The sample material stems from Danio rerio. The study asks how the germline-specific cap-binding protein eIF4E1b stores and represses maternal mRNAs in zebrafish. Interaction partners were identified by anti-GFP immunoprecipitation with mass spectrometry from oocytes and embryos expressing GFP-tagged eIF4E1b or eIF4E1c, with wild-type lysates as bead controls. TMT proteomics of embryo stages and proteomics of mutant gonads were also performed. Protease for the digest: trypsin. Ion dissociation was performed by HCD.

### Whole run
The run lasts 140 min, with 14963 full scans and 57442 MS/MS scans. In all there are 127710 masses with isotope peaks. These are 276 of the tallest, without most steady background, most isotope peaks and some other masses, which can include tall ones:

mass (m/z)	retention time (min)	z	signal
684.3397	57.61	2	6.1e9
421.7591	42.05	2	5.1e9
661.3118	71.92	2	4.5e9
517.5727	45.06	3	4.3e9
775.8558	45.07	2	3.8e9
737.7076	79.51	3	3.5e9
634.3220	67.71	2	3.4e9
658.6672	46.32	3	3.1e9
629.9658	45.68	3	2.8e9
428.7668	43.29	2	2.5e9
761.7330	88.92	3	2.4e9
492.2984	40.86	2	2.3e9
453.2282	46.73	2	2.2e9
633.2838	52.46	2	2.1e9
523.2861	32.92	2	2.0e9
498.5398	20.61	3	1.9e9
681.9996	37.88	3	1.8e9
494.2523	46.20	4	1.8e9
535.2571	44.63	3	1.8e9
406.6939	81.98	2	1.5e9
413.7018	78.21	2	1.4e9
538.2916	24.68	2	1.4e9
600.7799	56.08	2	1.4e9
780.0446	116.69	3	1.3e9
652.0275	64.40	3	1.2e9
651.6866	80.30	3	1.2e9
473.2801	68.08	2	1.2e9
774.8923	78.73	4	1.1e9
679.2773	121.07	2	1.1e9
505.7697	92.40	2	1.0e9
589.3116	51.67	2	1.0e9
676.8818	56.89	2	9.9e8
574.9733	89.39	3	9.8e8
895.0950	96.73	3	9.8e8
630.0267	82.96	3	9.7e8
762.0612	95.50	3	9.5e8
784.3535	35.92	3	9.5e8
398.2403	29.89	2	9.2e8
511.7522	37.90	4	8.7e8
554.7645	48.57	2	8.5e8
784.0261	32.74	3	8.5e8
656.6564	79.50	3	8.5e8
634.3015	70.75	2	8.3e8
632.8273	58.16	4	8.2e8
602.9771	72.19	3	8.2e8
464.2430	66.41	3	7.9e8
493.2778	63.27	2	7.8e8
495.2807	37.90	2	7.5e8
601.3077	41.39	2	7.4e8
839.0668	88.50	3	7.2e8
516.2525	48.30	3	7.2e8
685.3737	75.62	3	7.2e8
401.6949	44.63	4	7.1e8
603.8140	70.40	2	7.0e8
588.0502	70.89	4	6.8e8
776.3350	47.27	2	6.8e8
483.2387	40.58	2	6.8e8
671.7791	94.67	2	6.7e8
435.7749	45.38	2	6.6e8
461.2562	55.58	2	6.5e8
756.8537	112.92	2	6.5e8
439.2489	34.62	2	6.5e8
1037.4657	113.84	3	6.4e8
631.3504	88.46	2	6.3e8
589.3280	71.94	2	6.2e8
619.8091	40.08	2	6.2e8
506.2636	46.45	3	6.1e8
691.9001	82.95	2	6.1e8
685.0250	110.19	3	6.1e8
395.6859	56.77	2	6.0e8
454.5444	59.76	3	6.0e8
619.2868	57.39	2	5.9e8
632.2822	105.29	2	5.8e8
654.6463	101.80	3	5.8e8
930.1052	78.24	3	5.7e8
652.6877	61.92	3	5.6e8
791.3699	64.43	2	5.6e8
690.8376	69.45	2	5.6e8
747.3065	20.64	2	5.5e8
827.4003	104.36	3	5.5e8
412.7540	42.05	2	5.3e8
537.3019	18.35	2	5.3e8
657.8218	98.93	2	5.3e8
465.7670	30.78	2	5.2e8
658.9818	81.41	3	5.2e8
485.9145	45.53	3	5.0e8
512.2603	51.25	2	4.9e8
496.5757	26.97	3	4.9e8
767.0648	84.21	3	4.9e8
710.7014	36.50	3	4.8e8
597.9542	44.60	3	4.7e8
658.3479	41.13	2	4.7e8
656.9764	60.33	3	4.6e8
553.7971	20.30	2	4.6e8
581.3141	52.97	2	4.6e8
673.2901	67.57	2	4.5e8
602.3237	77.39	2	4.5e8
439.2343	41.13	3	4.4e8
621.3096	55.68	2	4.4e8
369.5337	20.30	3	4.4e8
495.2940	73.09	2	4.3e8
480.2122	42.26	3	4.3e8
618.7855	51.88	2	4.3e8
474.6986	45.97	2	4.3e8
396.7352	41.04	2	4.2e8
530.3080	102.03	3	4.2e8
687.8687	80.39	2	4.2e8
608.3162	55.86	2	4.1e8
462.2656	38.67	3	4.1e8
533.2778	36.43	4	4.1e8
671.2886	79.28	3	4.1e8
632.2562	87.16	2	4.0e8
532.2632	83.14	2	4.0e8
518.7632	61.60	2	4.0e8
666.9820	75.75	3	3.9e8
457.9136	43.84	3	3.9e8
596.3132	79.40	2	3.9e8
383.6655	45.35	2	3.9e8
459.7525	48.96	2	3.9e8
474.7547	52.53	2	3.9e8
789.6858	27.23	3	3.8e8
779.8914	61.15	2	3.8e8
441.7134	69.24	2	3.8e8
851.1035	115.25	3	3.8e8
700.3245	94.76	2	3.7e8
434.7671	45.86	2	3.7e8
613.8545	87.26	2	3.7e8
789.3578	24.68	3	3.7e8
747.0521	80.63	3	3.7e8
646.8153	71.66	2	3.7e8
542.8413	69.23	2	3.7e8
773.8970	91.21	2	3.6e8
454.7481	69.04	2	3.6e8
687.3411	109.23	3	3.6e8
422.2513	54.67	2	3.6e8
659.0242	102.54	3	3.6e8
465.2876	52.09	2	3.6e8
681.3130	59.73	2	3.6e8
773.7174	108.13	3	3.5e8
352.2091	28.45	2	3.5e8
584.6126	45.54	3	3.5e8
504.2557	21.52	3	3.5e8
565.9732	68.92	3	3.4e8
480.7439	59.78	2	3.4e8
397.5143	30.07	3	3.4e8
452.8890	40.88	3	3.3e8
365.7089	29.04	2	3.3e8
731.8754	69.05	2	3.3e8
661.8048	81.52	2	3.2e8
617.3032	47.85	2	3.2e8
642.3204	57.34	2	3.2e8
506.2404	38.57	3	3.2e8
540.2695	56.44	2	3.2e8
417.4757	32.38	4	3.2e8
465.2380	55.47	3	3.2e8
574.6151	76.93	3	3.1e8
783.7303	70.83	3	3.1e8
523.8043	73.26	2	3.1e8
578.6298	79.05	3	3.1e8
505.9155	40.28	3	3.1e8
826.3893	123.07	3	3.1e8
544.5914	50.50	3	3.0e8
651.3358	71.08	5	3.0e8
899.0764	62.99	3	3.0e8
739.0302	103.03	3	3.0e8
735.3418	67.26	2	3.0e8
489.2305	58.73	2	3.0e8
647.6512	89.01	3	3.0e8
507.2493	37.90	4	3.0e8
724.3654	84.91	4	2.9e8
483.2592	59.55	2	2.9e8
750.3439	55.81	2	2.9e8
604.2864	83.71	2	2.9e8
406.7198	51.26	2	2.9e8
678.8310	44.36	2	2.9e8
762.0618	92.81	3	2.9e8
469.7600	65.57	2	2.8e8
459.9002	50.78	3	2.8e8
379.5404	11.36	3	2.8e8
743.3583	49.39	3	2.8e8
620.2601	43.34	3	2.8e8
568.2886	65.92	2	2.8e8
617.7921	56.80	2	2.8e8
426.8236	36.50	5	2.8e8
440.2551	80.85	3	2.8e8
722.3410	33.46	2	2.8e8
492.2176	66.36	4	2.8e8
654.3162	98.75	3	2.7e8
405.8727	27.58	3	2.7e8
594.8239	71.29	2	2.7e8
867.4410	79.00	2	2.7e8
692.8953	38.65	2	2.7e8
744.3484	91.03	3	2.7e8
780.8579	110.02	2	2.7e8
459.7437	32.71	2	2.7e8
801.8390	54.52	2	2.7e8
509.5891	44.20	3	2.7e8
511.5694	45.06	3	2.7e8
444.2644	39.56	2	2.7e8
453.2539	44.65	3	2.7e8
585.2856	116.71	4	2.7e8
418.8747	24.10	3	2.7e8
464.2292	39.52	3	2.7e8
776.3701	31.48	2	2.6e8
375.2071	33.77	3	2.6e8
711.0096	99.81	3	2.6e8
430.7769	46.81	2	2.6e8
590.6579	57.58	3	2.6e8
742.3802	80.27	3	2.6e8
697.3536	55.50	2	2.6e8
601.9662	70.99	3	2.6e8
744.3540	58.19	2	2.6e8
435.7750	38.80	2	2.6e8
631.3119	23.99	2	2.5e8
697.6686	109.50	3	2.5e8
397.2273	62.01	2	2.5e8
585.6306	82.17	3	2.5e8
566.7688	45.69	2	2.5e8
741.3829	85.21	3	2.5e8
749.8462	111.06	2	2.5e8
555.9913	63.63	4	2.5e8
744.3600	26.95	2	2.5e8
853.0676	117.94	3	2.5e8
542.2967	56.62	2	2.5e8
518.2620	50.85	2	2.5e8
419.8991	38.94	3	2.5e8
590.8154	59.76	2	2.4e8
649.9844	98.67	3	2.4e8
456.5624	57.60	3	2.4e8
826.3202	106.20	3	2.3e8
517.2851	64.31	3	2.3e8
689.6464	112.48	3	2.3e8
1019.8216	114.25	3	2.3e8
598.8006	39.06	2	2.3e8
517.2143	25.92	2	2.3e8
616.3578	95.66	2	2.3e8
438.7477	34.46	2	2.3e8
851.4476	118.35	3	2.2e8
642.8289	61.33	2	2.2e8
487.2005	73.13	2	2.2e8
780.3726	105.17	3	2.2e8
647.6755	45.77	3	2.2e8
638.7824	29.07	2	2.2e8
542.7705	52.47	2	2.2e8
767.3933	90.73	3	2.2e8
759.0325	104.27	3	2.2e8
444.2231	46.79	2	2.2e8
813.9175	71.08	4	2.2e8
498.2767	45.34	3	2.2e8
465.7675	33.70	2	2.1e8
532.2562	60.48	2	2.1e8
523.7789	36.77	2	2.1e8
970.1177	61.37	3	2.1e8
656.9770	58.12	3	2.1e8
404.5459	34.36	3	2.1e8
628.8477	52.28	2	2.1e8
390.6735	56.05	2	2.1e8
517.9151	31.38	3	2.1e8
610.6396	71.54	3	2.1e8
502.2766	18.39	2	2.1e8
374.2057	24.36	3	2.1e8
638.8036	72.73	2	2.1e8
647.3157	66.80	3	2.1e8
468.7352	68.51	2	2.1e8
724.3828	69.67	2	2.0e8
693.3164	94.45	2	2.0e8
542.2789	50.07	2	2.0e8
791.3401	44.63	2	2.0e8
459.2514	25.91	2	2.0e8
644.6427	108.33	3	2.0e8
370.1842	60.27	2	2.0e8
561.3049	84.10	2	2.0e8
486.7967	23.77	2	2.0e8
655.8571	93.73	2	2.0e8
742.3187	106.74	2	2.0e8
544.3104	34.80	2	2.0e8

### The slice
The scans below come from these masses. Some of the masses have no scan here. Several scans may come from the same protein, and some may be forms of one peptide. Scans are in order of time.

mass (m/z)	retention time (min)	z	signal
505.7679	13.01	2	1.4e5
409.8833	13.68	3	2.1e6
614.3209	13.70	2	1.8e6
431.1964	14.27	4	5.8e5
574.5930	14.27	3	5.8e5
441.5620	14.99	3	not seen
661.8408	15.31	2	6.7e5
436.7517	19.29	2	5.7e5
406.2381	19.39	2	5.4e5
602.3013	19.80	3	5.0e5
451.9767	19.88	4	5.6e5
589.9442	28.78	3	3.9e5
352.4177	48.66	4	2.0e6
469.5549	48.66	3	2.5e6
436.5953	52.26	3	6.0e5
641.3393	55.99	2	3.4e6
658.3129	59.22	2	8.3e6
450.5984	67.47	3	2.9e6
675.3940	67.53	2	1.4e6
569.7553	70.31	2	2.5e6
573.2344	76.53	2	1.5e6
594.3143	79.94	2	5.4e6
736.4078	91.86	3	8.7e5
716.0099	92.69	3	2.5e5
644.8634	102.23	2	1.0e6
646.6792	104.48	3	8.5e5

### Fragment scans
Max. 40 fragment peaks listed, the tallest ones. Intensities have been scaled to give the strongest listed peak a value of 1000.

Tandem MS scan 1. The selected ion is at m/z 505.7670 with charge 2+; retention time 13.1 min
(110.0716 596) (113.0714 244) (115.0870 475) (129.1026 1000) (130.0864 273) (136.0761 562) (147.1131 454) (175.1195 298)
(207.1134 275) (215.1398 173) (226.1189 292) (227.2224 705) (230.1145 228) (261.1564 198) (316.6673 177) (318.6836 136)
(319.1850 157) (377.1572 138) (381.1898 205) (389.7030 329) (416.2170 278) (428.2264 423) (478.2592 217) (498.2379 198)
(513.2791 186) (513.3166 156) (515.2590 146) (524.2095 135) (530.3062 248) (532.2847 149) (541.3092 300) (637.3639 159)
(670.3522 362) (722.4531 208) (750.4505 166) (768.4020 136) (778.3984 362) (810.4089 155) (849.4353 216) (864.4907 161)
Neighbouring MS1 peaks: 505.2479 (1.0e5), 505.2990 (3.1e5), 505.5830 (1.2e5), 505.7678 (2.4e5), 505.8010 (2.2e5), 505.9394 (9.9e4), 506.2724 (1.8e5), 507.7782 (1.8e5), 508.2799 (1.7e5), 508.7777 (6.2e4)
Best candidate: IEEHQLNK
Certainty: 60%
Not ruled out: other (confidence 40%)
Identified fragments: y1+ at 147.11, y2+ at 261.16, y6+ at 768.40, y1-H2O+ at 129.10, y1-NH3+ at 130.09, a2+ at 215.14, imm. H at 110.07

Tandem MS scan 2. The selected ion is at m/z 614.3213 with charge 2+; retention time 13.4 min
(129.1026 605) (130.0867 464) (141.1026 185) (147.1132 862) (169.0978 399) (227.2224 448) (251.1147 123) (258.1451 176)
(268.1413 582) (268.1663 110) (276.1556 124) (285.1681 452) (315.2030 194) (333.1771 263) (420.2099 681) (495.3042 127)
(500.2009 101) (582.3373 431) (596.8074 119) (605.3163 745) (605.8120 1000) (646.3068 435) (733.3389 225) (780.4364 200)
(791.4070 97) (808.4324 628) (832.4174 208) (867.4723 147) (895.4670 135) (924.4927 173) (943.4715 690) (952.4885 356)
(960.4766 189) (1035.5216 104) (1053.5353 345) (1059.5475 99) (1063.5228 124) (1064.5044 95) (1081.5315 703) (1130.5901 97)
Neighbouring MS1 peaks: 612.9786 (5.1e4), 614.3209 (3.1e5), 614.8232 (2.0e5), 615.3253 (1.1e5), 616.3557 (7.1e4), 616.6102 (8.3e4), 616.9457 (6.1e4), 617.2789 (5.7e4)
Best candidate: QRPISPESGEK
Certainty: 99%
Identified fragments: y1+ at 147.11, y2+ at 276.16, y3+ at 333.18, y4+ at 420.21, y6+ at 646.31, y7+ at 733.34, y9+ at 943.47, b2+ at 285.17, b4+ at 495.30, b5+ at 582.34, b7+ at 808.43, b8+ at 895.47, b9+ at 952.49, b10+ at 1081.53, y1-H2O+ at 129.10, y1-NH3+ at 130.09, y2-H2O+ at 258.15, b2-NH3+ at 268.14, b7-NH3+ at 791.41, b10-H2O+ at 1063.52, b10-NH3+ at 1064.50, a7+ at 780.44, a8+ at 867.47, a9+ at 924.49, a10+ at 1053.54, precursor-H2O++ at 605.32, precursor-NH3++ at 605.81, internal-PESGE at 500.20

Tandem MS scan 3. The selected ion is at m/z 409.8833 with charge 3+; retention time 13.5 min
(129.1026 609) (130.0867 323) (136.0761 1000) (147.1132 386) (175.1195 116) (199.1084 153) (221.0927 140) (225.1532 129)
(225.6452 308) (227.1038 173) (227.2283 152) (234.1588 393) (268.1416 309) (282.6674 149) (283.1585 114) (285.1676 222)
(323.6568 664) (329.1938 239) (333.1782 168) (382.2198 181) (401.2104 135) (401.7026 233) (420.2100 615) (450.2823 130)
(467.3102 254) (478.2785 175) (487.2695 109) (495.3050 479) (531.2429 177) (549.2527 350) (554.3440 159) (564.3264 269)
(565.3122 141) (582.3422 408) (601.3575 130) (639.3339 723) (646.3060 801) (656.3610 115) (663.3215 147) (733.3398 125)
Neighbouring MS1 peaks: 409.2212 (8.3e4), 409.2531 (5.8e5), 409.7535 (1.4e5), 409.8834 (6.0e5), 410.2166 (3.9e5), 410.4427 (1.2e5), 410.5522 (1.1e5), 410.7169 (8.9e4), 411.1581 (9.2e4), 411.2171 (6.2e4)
Same neutral mass as scan 2, in a different charge state and at about the same time. Shared peaks include that scan's b2+, b4+, b5+, y1+, y3+, y4+, y6+ and y7+.
Best candidate: QRPISPESGEK
Certainty: 99%
Identified fragments: y1+ at 147.11, y3+ at 333.18, y4+ at 420.21, y5+ at 549.25, y6+ at 646.31, y6++ at 323.66, y7+ at 733.34, b2+ at 285.17, b3+ at 382.22, b4+ at 495.31, b5+ at 582.34, y1-H2O+ at 129.10, y1-NH3+ at 130.09, y5-H2O+ at 531.24, b2-NH3+ at 268.14, b4-NH3+ at 478.28, b5-H2O+ at 564.33, b5-NH3+ at 565.31, b5-H2O++ at 282.67, b5-NH3++ at 283.16, a4+ at 467.31, a5+ at 554.34, internal-PE-CO at 199.11, internal-PE at 227.10

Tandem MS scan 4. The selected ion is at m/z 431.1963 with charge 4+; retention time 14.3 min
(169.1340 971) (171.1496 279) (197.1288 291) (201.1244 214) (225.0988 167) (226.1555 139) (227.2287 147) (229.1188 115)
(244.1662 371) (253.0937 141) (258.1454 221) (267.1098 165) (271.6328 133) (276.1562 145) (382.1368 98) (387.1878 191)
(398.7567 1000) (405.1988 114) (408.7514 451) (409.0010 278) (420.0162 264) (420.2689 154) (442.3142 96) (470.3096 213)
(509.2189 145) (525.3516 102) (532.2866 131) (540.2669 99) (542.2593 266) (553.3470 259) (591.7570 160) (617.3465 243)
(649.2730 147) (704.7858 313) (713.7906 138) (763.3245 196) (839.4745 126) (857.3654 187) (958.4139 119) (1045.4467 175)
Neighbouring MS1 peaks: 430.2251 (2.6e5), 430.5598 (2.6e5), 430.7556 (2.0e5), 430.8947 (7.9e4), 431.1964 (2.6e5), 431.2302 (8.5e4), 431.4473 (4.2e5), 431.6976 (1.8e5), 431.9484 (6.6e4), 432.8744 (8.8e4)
Best candidate: PVVEDHSTGEEHEEK
Certainty: 99%
Identified fragments: y2+ at 276.16, y3+ at 405.20, y4+ at 542.26, y4++ at 271.63, y7+ at 857.37, y8+ at 958.41, y9+ at 1045.45, y10++ at 591.76, y11++ at 649.27, y12++ at 713.79, y13++ at 763.32, y13+++ at 509.22, b2+ at 197.13, b5+ at 540.27, y2-H2O+ at 258.15, y3-H2O+ at 387.19, y12-H2O++ at 704.79, a2+ at 169.13, internal-VE-CO at 201.12, internal-HS at 225.10, internal-VE at 229.12, internal-DH at 253.09, internal-EH at 267.11, internal-EDH at 382.14

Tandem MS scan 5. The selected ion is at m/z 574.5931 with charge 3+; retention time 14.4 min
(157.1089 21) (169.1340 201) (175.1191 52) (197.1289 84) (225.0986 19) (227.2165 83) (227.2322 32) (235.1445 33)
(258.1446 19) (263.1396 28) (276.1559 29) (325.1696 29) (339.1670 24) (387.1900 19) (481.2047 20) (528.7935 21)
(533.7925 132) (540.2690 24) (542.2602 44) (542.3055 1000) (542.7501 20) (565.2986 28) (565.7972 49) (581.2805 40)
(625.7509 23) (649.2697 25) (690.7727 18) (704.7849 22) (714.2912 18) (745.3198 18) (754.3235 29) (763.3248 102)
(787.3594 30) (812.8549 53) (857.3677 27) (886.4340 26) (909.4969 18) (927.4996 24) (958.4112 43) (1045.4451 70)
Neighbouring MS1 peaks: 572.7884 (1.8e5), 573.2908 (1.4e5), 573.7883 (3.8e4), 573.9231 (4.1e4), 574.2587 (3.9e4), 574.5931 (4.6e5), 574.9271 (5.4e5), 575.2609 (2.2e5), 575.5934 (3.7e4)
The same neutral mass as scan 4, at another charge and at about the same time. Recurring here: scan 4's b5+, y2+, y4+, y7+, y8+, y9+, y11++ and y13++.
Best candidate: PVVEDHSTGEEHEEK
Certainty: 99%
Identified fragments: y2+ at 276.16, y4+ at 542.26, y7+ at 857.37, y8+ at 958.41, y9+ at 1045.45, y11++ at 649.27, y13++ at 763.32, y14++ at 812.85, b2+ at 197.13, b5+ at 540.27, b6++ at 339.17, y2-H2O+ at 258.14, y3-H2O+ at 387.19, y12-H2O++ at 704.78, y13-H2O++ at 754.32, a2+ at 169.13, internal-VEDH at 481.20

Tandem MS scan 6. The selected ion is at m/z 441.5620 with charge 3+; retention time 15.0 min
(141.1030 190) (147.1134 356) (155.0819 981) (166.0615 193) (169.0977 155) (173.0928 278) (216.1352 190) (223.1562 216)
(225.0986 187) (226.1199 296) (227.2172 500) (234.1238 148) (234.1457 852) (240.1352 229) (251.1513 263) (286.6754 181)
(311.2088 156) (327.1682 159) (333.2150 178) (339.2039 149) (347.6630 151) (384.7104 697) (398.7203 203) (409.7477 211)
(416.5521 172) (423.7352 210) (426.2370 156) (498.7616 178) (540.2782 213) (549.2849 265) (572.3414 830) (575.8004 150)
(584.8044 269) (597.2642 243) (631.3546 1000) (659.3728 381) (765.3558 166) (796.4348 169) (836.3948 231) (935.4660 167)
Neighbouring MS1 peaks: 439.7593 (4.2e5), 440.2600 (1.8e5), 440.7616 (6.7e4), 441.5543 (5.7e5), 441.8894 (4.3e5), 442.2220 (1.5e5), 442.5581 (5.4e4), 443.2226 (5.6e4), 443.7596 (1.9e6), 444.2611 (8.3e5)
Best candidate: GPATAEHSPAAVSK
Certainty: 99%
Identified fragments: y1+ at 147.11, y2+ at 234.15, y3+ at 333.22, y6+ at 572.34, y6++ at 286.68, y7+ at 659.37, y8+ at 796.43, y8++ at 398.72, y10++ at 498.76, y11++ at 549.28, y12++ at 584.80, b2+ at 155.08, b3+ at 226.12, b4+ at 327.17, y2-H2O+ at 216.14, y11-H2O++ at 540.28, y12-H2O++ at 575.80, internal-PA-CO at 141.10, internal-PA at 169.10, internal-AT at 173.09, internal-HS at 225.10, internal-PAA at 240.14, internal-PAAV at 339.20, internal-PAAVS at 426.24

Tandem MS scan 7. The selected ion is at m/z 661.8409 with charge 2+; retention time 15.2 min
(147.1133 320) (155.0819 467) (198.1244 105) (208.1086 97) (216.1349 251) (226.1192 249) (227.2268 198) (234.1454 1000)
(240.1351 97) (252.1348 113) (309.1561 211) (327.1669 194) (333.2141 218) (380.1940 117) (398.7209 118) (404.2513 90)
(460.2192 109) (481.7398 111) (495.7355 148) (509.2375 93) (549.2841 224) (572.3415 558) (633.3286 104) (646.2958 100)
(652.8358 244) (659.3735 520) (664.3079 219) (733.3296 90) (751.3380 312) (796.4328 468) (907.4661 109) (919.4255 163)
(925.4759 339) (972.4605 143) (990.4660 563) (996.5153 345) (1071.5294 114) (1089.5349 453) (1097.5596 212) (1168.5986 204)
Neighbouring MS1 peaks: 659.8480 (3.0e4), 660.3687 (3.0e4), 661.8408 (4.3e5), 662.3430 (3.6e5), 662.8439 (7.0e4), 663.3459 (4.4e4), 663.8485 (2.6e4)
Same neutral mass as scan 6, in a different charge state and at about the same time. Recurring here: that scan's y1+, y2+, y3+, y6+, y7+, y8+, y8++ and y11++.
Best candidate: GPATAEHSPAAVSK
Certainty: 99%
Identified fragments: y1+ at 147.11, y2+ at 234.15, y3+ at 333.21, y4+ at 404.25, y6+ at 572.34, y7+ at 659.37, y8+ at 796.43, y8++ at 398.72, y9+ at 925.48, y10+ at 996.52, y11+ at 1097.56, y11++ at 549.28, y12+ at 1168.60, y13++ at 633.33, b2+ at 155.08, b3+ at 226.12, b4+ at 327.17, b7+ at 664.31, b8+ at 751.34, b10+ at 919.43, b10++ at 460.22, b11+ at 990.47, b11++ at 495.74, b12+ at 1089.53, y2-H2O+ at 216.13, y9-H2O+ at 907.47, b3-H2O+ at 208.11, b4-H2O+ at 309.16, b5-H2O+ at 380.19, b6-H2O+ at 509.24, b7-H2O+ at 646.30, b8-H2O+ at 733.33, b11-H2O+ at 972.46, b12-H2O+ at 1071.53, a3+ at 198.12, precursor-H2O++ at 652.84, internal-PAA at 240.14

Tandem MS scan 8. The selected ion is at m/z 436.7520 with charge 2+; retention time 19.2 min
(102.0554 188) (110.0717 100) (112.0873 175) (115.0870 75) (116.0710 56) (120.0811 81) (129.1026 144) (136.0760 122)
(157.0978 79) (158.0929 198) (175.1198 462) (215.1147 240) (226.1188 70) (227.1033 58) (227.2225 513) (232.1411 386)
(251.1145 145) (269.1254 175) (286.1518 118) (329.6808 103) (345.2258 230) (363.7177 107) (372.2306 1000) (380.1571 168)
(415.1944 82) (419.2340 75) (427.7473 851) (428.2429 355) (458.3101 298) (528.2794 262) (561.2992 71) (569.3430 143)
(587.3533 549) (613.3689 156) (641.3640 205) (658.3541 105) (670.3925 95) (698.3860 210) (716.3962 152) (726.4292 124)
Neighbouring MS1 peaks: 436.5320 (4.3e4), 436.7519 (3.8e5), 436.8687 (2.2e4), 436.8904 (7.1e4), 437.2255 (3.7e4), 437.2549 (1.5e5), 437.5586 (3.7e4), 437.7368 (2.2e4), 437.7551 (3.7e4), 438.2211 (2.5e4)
Best candidate: ERELIGR
Certainty: 95%
Identified fragments: y1+ at 175.12, y2+ at 232.14, y3+ at 345.23, y4+ at 458.31, y5+ at 587.35, y6++ at 372.23, b2+ at 286.15, b3+ at 415.19, b4+ at 528.28, b5+ at 641.36, b6+ at 698.39, y1-NH3+ at 158.09, y2-NH3+ at 215.11, y5-H2O+ at 569.34, y6-NH3+ at 726.43, y6-NH3++ at 363.72, b2-NH3+ at 269.13, a1+ at 102.06, a5+ at 613.37, a6+ at 670.39, precursor-H2O++ at 427.75, precursor-NH3++ at 428.24, imm. R-NH3 at 112.09

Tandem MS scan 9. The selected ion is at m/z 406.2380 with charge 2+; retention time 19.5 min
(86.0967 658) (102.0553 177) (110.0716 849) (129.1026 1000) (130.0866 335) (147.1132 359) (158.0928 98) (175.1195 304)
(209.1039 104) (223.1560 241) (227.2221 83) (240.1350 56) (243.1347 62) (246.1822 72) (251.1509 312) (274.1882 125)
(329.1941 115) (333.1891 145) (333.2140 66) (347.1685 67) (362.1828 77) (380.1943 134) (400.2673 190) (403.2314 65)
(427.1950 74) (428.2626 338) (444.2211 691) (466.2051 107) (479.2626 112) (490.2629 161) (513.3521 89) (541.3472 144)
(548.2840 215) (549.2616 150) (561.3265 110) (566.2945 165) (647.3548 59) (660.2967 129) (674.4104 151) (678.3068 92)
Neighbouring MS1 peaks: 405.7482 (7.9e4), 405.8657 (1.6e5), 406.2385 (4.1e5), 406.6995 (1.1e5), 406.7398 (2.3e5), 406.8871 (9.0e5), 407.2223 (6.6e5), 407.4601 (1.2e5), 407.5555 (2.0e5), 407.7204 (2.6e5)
Best candidate: HLEVSVK
Certainty: 99%
Identified fragments: y1+ at 147.11, y2+ at 246.18, y3+ at 333.21, y5+ at 561.33, y6+ at 674.41, b2+ at 251.15, b3+ at 380.19, b4+ at 479.26, b4++ at 240.14, b5+ at 566.29, b6++ at 333.19, y1-H2O+ at 129.10, y1-NH3+ at 130.09, y6-NH3++ at 329.19, b3-H2O+ at 362.18, b5-H2O+ at 548.28, b6-H2O+ at 647.35, a2+ at 223.16, internal-LE at 243.13, imm. L/I at 86.10, imm. E at 102.06, imm. H at 110.07

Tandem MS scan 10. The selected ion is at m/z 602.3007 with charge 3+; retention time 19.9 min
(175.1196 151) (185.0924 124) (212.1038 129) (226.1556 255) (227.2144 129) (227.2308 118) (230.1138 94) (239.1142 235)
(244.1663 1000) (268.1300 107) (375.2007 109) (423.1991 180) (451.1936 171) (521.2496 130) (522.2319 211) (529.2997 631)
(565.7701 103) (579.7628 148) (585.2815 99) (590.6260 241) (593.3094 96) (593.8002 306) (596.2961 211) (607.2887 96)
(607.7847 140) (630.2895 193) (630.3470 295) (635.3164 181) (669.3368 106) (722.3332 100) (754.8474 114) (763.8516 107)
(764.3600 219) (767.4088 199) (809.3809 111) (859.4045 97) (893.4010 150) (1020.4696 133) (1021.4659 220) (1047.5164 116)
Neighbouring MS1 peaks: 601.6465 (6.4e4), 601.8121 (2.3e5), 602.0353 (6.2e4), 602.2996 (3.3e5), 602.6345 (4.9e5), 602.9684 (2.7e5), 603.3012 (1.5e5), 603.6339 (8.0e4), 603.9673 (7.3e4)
Best candidate: QTTHAIEEQHTPSTPK
Certainty: 90%
Identified fragments: y2+ at 244.17, y5+ at 529.30, y6+ at 630.35, y7+ at 767.41, y12++ at 669.34, b2+ at 230.11, y2-H2O+ at 226.16, y7-H2O++ at 375.20, b2-H2O+ at 212.10, b4-NH3+ at 451.19, b5-H2O+ at 521.25, b5-NH3+ at 522.23, b6-NH3+ at 635.32, b7-NH3+ at 764.36, b8-NH3+ at 893.40, b9-H2O+ at 1020.47, b9-NH3+ at 1021.47, b10-NH3++ at 579.76, b11-NH3++ at 630.29, b13-NH3++ at 722.33, precursor-H2O+++ at 596.30, internal-PS at 185.09, internal-TH at 239.11, internal-HTPS at 423.20

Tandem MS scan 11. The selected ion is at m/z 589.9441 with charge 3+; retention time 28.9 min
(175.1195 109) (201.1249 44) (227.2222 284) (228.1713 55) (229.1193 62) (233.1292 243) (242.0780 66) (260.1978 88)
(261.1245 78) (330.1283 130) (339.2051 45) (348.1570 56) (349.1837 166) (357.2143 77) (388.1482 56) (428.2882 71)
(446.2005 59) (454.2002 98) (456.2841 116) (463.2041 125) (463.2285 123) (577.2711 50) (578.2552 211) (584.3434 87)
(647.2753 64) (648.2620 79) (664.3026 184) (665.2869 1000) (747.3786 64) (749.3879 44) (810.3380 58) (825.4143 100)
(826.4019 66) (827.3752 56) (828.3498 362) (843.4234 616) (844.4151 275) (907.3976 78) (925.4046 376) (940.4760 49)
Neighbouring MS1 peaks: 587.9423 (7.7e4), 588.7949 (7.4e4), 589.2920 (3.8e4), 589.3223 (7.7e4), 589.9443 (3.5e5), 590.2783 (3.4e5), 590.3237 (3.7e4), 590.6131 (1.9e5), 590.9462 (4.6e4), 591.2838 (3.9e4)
Best candidate: no reliable match

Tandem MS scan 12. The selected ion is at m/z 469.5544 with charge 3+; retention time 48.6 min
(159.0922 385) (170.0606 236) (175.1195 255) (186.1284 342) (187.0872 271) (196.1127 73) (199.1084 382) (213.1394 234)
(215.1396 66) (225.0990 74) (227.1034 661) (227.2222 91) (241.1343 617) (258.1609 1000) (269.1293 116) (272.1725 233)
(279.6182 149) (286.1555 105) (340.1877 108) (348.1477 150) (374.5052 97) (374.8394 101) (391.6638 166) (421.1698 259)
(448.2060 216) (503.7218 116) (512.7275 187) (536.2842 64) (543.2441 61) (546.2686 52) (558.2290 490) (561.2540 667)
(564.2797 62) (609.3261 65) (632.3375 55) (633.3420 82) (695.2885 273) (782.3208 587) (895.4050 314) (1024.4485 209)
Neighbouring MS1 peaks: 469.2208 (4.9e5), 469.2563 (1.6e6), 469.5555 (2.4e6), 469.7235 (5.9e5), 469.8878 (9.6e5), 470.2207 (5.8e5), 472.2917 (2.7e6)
Best candidate: WVPEISHHC[+45.9877]PR
Certainty: 90%
Identified fragments: y1+ at 175.12, y2+ at 272.17, y3+ at 421.17, y4+ at 558.23, y4++ at 279.62, y5+ at 695.29, y5++ at 348.15, y6+ at 782.32, y6++ at 391.66, y7+ at 895.41, y7++ at 448.21, y8+ at 1024.45, y8++ at 512.73, y9++ at 561.25, y9+++ at 374.51, b2+ at 286.16, y8-H2O++ at 503.72, a2+ at 258.16, internal-PE-CO at 199.11, internal-SH at 225.10, internal-PE at 227.10, internal-PEI at 340.19, internal-PEISH at 564.28, imm. W at 159.09, y9+++ isotope at 374.84

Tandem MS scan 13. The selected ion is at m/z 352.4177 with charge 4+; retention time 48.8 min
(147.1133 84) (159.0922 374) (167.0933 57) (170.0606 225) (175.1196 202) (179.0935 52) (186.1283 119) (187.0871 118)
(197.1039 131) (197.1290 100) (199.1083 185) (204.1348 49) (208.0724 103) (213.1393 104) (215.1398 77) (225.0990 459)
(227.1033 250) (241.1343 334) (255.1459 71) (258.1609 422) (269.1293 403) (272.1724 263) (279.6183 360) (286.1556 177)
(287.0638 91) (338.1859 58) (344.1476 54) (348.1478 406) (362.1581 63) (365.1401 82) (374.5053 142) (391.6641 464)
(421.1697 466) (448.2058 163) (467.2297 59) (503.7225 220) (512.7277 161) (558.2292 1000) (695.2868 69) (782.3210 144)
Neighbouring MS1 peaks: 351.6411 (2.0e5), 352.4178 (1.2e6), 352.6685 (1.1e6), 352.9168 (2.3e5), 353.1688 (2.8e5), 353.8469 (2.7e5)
The same neutral mass as scan 12, in a different charge state and at about the same time. The peaks in common include that scan's y4++, y5+, y5++, y6+, y6++, y7++, y8++ and y9+++.
Best candidate: WVPEISHHC[+45.9877]PR
Certainty: 90%
Identified fragments: y1+ at 175.12, y2+ at 272.17, y3+ at 421.17, y4+ at 558.23, y4++ at 279.62, y5+ at 695.29, y5++ at 348.15, y6+ at 782.32, y6++ at 391.66, y7++ at 448.21, y8++ at 512.73, y9+++ at 374.51, b2+ at 286.16, y2-NH3+ at 255.15, y8-H2O++ at 503.72, a2+ at 258.16, internal-SH-CO at 197.10, internal-VP at 197.13, internal-PE-CO at 199.11, internal-SH at 225.10, internal-PE at 227.10, internal-HC[+45.9877] at 287.06, internal-ISH at 338.19, internal-SHH-H2O at 344.15, internal-SHH at 362.16, internal-EISH at 467.23, imm. W at 159.09

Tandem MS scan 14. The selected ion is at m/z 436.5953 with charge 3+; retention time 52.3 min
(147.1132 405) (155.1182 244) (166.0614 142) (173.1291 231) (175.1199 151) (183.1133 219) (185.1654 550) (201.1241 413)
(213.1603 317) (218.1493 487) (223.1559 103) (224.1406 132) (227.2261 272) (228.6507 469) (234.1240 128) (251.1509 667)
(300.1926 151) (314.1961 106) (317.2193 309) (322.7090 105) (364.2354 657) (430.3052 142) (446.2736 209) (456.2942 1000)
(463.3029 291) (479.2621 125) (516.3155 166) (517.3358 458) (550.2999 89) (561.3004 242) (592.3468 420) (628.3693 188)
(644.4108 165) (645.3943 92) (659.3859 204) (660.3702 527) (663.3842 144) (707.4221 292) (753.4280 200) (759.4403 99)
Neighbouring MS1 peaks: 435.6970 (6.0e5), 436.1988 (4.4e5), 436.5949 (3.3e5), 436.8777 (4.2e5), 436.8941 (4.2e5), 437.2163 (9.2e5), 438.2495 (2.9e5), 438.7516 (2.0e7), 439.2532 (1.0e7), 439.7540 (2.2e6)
Best candidate: IHLVEAQSLVAK
Certainty: 99%
Identified fragments: y1+ at 147.11, y2+ at 218.15, y3+ at 317.22, y4+ at 430.31, y5+ at 517.34, y6+ at 645.39, b2+ at 251.15, b3+ at 364.24, b4+ at 463.30, b5+ at 592.35, b6+ at 663.38, y2-NH3+ at 201.12, y3-NH3+ at 300.19, y6-NH3+ at 628.37, y6-H2O++ at 314.20, a2+ at 223.16, internal-LV-CO at 185.17, internal-LV at 213.16, internal-HLVE at 479.26

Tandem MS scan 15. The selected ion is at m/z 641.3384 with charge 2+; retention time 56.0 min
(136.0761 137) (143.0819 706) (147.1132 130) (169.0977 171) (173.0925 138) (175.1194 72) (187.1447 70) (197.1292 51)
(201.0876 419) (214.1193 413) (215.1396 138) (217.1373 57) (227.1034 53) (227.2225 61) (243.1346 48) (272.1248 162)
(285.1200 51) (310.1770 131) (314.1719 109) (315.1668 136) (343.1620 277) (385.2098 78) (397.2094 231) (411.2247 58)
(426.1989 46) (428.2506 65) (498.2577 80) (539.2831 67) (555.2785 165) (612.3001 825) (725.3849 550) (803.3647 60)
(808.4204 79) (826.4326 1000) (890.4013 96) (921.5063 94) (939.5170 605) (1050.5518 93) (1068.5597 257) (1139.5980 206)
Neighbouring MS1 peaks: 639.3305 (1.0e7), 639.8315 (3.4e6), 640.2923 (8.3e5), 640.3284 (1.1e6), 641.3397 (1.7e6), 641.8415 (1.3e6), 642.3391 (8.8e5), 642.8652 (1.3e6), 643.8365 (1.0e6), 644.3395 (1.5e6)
Best candidate: AAAELTLGGTSYK
Certainty: 99%
Identified fragments: y1+ at 147.11, y2+ at 310.18, y3+ at 397.21, y4+ at 498.26, y5+ at 555.28, y6+ at 612.30, y7+ at 725.38, y8+ at 826.43, y9+ at 939.52, y10+ at 1068.56, y11+ at 1139.60, b2+ at 143.08, b3+ at 214.12, b4+ at 343.16, y8-H2O+ at 808.42, y9-H2O+ at 921.51, y10-H2O+ at 1050.55, b6-H2O+ at 539.28, a4+ at 315.17, internal-AE-CO at 173.09, internal-LT-CO at 187.14, internal-LT-H2O at 197.13, internal-AE at 201.09, internal-LT at 215.14, internal-EL at 243.13, internal-AAE at 272.12, internal-AEL at 314.17, internal-AAEL at 385.21, imm. Y at 136.08

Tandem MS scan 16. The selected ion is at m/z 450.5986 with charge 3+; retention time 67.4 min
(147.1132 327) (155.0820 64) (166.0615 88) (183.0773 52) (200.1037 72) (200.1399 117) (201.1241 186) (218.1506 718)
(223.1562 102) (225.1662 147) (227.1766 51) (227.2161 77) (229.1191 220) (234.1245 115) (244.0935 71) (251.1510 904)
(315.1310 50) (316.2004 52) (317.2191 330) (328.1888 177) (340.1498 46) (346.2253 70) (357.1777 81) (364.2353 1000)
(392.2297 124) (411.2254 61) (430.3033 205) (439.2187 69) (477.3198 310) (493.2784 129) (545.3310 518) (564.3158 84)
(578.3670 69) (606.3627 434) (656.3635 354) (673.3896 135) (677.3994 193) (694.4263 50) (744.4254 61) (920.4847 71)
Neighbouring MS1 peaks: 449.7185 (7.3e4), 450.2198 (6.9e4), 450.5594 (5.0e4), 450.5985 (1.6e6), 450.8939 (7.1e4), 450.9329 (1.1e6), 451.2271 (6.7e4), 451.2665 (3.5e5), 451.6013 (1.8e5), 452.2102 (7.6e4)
Best candidate: LHLLEAQDLVAK
Certainty: 99%
Identified fragments: y1+ at 147.11, y2+ at 218.15, y3+ at 317.22, y4+ at 430.30, y5+ at 545.33, y6+ at 673.39, y7+ at 744.43, b2+ at 251.15, b3+ at 364.24, b4+ at 477.32, b5+ at 606.36, b6+ at 677.40, b8+ at 920.48, y2-H2O+ at 200.14, y2-NH3+ at 201.12, y6-NH3+ at 656.36, b3-H2O+ at 346.23, a2+ at 223.16, a5+ at 578.37, internal-AQ at 200.10, internal-LL at 227.18, internal-DL at 229.12, internal-QD at 244.09, internal-AQD at 315.13, internal-DLV at 328.19, internal-QDL at 357.18, internal-HLLE at 493.28

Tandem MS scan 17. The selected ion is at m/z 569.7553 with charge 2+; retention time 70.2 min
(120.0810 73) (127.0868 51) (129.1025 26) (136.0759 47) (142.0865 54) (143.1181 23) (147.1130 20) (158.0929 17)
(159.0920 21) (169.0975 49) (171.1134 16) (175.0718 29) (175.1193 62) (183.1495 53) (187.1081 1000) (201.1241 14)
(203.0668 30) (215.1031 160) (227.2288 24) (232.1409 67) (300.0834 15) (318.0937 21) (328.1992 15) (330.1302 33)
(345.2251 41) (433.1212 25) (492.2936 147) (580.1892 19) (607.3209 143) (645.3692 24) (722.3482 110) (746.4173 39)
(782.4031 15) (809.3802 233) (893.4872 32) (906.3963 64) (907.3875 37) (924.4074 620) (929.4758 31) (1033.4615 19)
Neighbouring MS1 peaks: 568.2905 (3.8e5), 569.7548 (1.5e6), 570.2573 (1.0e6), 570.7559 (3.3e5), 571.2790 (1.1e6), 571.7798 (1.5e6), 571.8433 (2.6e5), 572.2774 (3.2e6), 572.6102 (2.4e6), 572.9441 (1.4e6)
Best candidate: DVDSDDFLGR
Certainty: 99%
Identified fragments: y1+ at 175.12, y2+ at 232.14, y3+ at 345.23, y4+ at 492.29, y5+ at 607.32, y6+ at 722.35, y7+ at 809.38, y8+ at 924.41, b2+ at 215.10, b3+ at 330.13, y1-NH3+ at 158.09, y3-NH3+ at 328.20, y8-H2O+ at 906.40, y8-NH3+ at 907.39, a2+ at 187.11, internal-LG-CO at 143.12, internal-LG at 171.11, internal-DS-CO at 175.07, internal-DS at 203.07, internal-DSD-H2O at 300.08, internal-DSD at 318.09, internal-DSDD at 433.12, imm. F at 120.08

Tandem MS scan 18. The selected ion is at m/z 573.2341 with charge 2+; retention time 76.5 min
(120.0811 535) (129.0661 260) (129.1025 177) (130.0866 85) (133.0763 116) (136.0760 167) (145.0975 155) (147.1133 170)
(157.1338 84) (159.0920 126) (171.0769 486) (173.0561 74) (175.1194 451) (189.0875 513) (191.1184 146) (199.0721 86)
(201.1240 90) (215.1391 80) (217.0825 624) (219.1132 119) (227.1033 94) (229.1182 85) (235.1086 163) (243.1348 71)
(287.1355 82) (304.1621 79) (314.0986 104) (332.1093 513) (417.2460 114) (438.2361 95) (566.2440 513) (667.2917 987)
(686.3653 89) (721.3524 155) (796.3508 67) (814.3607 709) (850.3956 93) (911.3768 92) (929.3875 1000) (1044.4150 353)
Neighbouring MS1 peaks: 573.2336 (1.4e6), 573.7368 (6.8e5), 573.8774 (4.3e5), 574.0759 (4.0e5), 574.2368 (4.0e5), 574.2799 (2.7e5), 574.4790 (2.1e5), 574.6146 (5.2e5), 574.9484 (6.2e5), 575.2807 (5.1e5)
Best candidate: TDDFTC[+45.9877]LER
Certainty: 90%
Identified fragments: y1+ at 175.12, y2+ at 304.16, y3+ at 417.25, y4+ at 566.24, y5+ at 667.29, y6+ at 814.36, y7+ at 929.39, y8+ at 1044.42, b2+ at 217.08, b3+ at 332.11, y2-NH3+ at 287.14, y6-H2O+ at 796.35, y7-H2O+ at 911.38, b2-H2O+ at 199.07, b3-H2O+ at 314.10, a2+ at 189.09, internal-LE-CO at 215.14, internal-LE at 243.13, imm. F at 120.08

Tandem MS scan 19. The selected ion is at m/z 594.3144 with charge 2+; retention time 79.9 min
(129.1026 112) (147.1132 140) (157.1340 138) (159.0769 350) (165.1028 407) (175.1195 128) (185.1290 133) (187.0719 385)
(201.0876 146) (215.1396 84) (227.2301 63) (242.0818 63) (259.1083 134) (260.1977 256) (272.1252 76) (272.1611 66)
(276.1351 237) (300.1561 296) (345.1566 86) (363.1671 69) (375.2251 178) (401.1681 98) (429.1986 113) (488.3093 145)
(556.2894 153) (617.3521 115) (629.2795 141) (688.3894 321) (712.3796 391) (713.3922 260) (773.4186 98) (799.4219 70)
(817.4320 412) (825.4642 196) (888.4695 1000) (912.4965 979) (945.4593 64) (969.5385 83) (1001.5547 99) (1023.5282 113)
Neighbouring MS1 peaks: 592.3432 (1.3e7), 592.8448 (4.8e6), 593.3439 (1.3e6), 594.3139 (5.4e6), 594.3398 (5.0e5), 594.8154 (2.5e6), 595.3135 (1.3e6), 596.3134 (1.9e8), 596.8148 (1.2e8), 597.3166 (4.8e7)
Best candidate: DAIAEAELDLK
Certainty: 99%
Identified fragments: y1+ at 147.11, y2+ at 260.20, y3+ at 375.23, y4+ at 488.31, y5+ at 617.35, y6+ at 688.39, y7+ at 817.43, y8+ at 888.47, y9+ at 1001.55, b2+ at 187.07, b3+ at 300.16, y1-H2O+ at 129.10, y7-H2O+ at 799.42, a2+ at 159.08, a3+ at 272.16, internal-AI-CO at 157.13, internal-AI at 185.13, internal-AE at 201.09, internal-AEA at 272.13, internal-AEAE at 401.17, internal-AELD at 429.20

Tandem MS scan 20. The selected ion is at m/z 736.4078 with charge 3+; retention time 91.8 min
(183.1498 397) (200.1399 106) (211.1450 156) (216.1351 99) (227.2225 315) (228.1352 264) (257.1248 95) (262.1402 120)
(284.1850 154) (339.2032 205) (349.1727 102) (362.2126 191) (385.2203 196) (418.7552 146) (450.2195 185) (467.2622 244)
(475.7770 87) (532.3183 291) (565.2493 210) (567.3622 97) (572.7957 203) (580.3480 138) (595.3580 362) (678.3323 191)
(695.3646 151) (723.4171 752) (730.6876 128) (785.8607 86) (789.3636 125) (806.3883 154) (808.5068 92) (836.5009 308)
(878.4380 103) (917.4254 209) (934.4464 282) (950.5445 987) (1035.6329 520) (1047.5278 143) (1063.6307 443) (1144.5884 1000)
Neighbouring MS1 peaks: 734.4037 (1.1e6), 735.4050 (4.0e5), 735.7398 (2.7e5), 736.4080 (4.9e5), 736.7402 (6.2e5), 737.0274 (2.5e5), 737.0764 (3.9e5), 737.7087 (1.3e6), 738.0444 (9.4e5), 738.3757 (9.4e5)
Best candidate: LRDPLQLNLPIQQIDTSKD
Certainty: 99%
Identified fragments: y2+ at 262.14, y3+ at 349.17, y4+ at 450.22, y5+ at 565.25, y6+ at 678.33, y7+ at 806.39, y8+ at 934.45, y9+ at 1047.53, y10+ at 1144.59, y10++ at 572.80, b3+ at 385.22, b5+ at 595.36, b6+ at 723.42, b6++ at 362.21, b7+ at 836.50, b7++ at 418.76, b8+ at 950.54, b8++ at 475.78, b9+ at 1063.63, b9++ at 532.32, y7-NH3+ at 789.36, y8-NH3+ at 917.43, b8-NH3++ at 467.26, a5+ at 567.36, a7+ at 808.51, a9+ at 1035.63, internal-PL-CO at 183.15, internal-LN-CO at 200.14, internal-PL at 211.15, internal-SK at 216.14, internal-LN at 228.14, internal-QQ at 257.12, internal-PLQ at 339.20, internal-PIQQI at 580.35

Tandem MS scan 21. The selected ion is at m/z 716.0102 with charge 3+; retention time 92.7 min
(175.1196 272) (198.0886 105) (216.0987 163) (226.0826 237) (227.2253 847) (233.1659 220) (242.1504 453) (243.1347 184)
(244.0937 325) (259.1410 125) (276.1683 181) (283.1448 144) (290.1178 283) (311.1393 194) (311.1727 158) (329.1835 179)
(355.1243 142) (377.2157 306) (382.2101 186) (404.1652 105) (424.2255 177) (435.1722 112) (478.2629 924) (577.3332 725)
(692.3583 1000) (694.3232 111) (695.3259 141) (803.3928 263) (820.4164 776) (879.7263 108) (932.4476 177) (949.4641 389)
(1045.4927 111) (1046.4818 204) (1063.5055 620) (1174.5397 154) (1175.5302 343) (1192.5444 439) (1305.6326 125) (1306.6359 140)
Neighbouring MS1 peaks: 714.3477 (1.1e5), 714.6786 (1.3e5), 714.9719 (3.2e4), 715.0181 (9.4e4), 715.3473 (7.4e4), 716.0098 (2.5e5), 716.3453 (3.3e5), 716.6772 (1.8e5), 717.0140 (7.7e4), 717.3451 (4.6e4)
Best candidate: LQSAMYFLENEQDVTTTR
Certainty: 99%
Identified fragments: y1+ at 175.12, y2+ at 276.17, y3+ at 377.22, y4+ at 478.26, y5+ at 577.33, y6+ at 692.36, y7+ at 820.42, y8+ at 949.46, y9+ at 1063.51, y10+ at 1192.54, y11+ at 1305.63, b2+ at 242.15, b3+ at 329.18, b6+ at 694.32, y2-NH3+ at 259.14, y7-NH3+ at 803.39, y9-H2O+ at 1045.49, y9-NH3+ at 1046.48, y10-H2O+ at 1174.54, y10-NH3+ at 1175.53, b3-H2O+ at 311.17, b4-H2O+ at 382.21, internal-QS-H2O at 198.09, internal-QS at 216.10, internal-EN-H2O at 226.08, internal-LE at 243.13, internal-EN at 244.09, internal-YF-CO at 283.14, internal-SAM at 290.12, internal-YF at 311.14, internal-YFL at 424.23, y11+ isotope at 1306.64

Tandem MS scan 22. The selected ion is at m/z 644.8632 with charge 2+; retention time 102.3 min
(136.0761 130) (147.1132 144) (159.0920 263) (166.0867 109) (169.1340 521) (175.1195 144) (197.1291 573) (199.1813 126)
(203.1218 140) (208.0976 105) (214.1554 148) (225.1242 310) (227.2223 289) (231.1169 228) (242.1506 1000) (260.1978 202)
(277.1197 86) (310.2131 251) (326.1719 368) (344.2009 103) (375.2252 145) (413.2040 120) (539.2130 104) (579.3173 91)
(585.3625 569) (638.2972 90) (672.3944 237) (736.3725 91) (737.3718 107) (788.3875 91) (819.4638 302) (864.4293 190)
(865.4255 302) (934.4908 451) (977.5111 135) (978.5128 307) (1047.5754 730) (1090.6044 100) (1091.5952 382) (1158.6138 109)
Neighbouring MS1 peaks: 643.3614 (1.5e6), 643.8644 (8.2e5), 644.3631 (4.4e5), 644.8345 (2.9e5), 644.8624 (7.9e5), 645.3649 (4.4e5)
Best candidate: LQIDFSPLDLK
Certainty: 99%
Identified fragments: y1+ at 147.11, y2+ at 260.20, y3+ at 375.23, y5+ at 585.36, y6+ at 672.39, y7+ at 819.46, y8+ at 934.49, y9+ at 1047.58, b2+ at 242.15, y10-NH3+ at 1158.61, y10-H2O++ at 579.32, b2-NH3+ at 225.12, a2+ at 214.16, internal-PLD at 326.17, internal-SPLD at 413.20

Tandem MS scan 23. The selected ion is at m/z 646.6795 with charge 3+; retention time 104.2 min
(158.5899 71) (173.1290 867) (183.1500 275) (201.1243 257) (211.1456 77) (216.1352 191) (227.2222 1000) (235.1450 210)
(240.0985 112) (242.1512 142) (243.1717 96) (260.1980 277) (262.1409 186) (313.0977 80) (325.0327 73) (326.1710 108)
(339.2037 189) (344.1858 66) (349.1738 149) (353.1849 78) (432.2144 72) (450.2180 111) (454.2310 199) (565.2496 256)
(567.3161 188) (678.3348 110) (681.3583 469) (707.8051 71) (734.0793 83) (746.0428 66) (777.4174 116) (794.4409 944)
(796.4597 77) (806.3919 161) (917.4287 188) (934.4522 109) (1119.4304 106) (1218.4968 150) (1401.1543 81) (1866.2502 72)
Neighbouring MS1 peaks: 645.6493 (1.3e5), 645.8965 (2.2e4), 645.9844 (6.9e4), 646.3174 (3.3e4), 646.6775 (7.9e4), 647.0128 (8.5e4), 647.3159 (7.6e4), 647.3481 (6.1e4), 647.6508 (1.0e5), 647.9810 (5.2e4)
Relative to scan 20, this peptide measures about 269.18 Da lighter. Recurring here: scan 20's y2+, y3+, y4+, y5+, y6+, y7+ and y8+. Moved by the same mass: that scan's b5+ to 326.17 (b3+ here), b6+ to 454.23 (b4+ here), b7+ to 567.32 (b5+ here), b8+ to 681.36 (b6+ here), b9+ to 794.44 (b7+ here).
Best candidate: DPLQLNLPIQQIDTSKD
Certainty: 99%
Identified fragments: y2+ at 262.14, y3+ at 349.17, y4+ at 450.22, y5+ at 565.25, y6+ at 678.33, y7+ at 806.39, y8+ at 934.45, b3+ at 326.17, b4+ at 454.23, b5+ at 567.32, b6+ at 681.36, b7+ at 794.44, y4-H2O+ at 432.21, y8-NH3+ at 917.43, b7-NH3+ at 777.42, internal-PL-CO at 183.15, internal-PL at 211.15, internal-SK at 216.14, internal-LQ at 242.15, internal-PLQ at 339.20

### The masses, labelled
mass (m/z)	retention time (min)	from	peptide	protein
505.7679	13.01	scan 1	IEEHQLNK (uncertain)	mcu, if the peptide is right
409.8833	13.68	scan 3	QRPISPESGEK	cdc42l
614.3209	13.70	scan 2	QRPISPESGEK	cdc42l
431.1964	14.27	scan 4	PVVEDHSTGEEHEEK	esyt1b
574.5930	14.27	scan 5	PVVEDHSTGEEHEEK	esyt1b
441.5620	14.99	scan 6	GPATAEHSPAAVSK	esyt1b
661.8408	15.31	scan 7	GPATAEHSPAAVSK	esyt1b
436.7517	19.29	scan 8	ERELIGR	mcu
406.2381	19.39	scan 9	HLEVSVK	esyt1a
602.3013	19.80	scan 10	QTTHAIEEQHTPSTPK	esyt1b
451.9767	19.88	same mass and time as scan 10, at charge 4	QTTHAIEEQHTPSTPK	esyt1b
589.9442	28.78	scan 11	unlabelled	-
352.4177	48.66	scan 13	WVPEISHHC[+45.9877]PR	cdc42l
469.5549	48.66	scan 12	WVPEISHHC[+45.9877]PR	cdc42l
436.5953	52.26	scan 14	IHLVEAQSLVAK	esyt1a
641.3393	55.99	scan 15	AAAELTLGGTSYK	esyt1b
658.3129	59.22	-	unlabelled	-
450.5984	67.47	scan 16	LHLLEAQDLVAK	esyt1b
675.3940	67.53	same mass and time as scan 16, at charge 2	LHLLEAQDLVAK	esyt1b
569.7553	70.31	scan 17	DVDSDDFLGR	esyt1b
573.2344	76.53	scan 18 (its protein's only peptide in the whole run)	TDDFTC[+45.9877]LER	si:dkey-90l23.2 (rests on one peptide)
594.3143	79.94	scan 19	DAIAEAELDLK	mcu
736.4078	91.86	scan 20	LRDPLQLNLPIQQIDTSKD	mcu
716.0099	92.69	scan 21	LQSAMYFLENEQDVTTTR	esyt1a
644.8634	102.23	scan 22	LQIDFSPLDLK	esyt1a
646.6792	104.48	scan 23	DPLQLNLPIQQIDTSKD	mcu

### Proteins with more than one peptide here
- Scans 2, 3, 12 and 13: 2 peptides of Cell division control protein 42 homolog (cdc42l, Q7ZUQ1). These scans cover residues 97-107 and 134-144 of its 191 residues.
- Scans 4, 5, 6, 7, 10, 15, 16 and 17: 6 peptides of Extended synaptotagmin-1 isoform X1 (esyt1b, A0A8N7T8M6). These scans cover residues 1256-1284, 1319-1334, 1413-1424, 1486-1495 and 1583-1595 of its 1827 residues.
- Scans 8, 19, 20 and 23: 4 peptides of Calcium uniporter protein, mitochondrial (mcu, Q08BI9). These scans cover residues 224-230, 346-356 and 358-376 of its 376 residues. Scan 1 may belong here too.
- Scans 9, 14, 21 and 22: 4 peptides of Extended synaptotagmin-1 isoform X1 (esyt1a, A0A8N7T801). These scans cover residues 86-103, 639-650, 1033-1039 and 1055-1065 of its 1079 residues.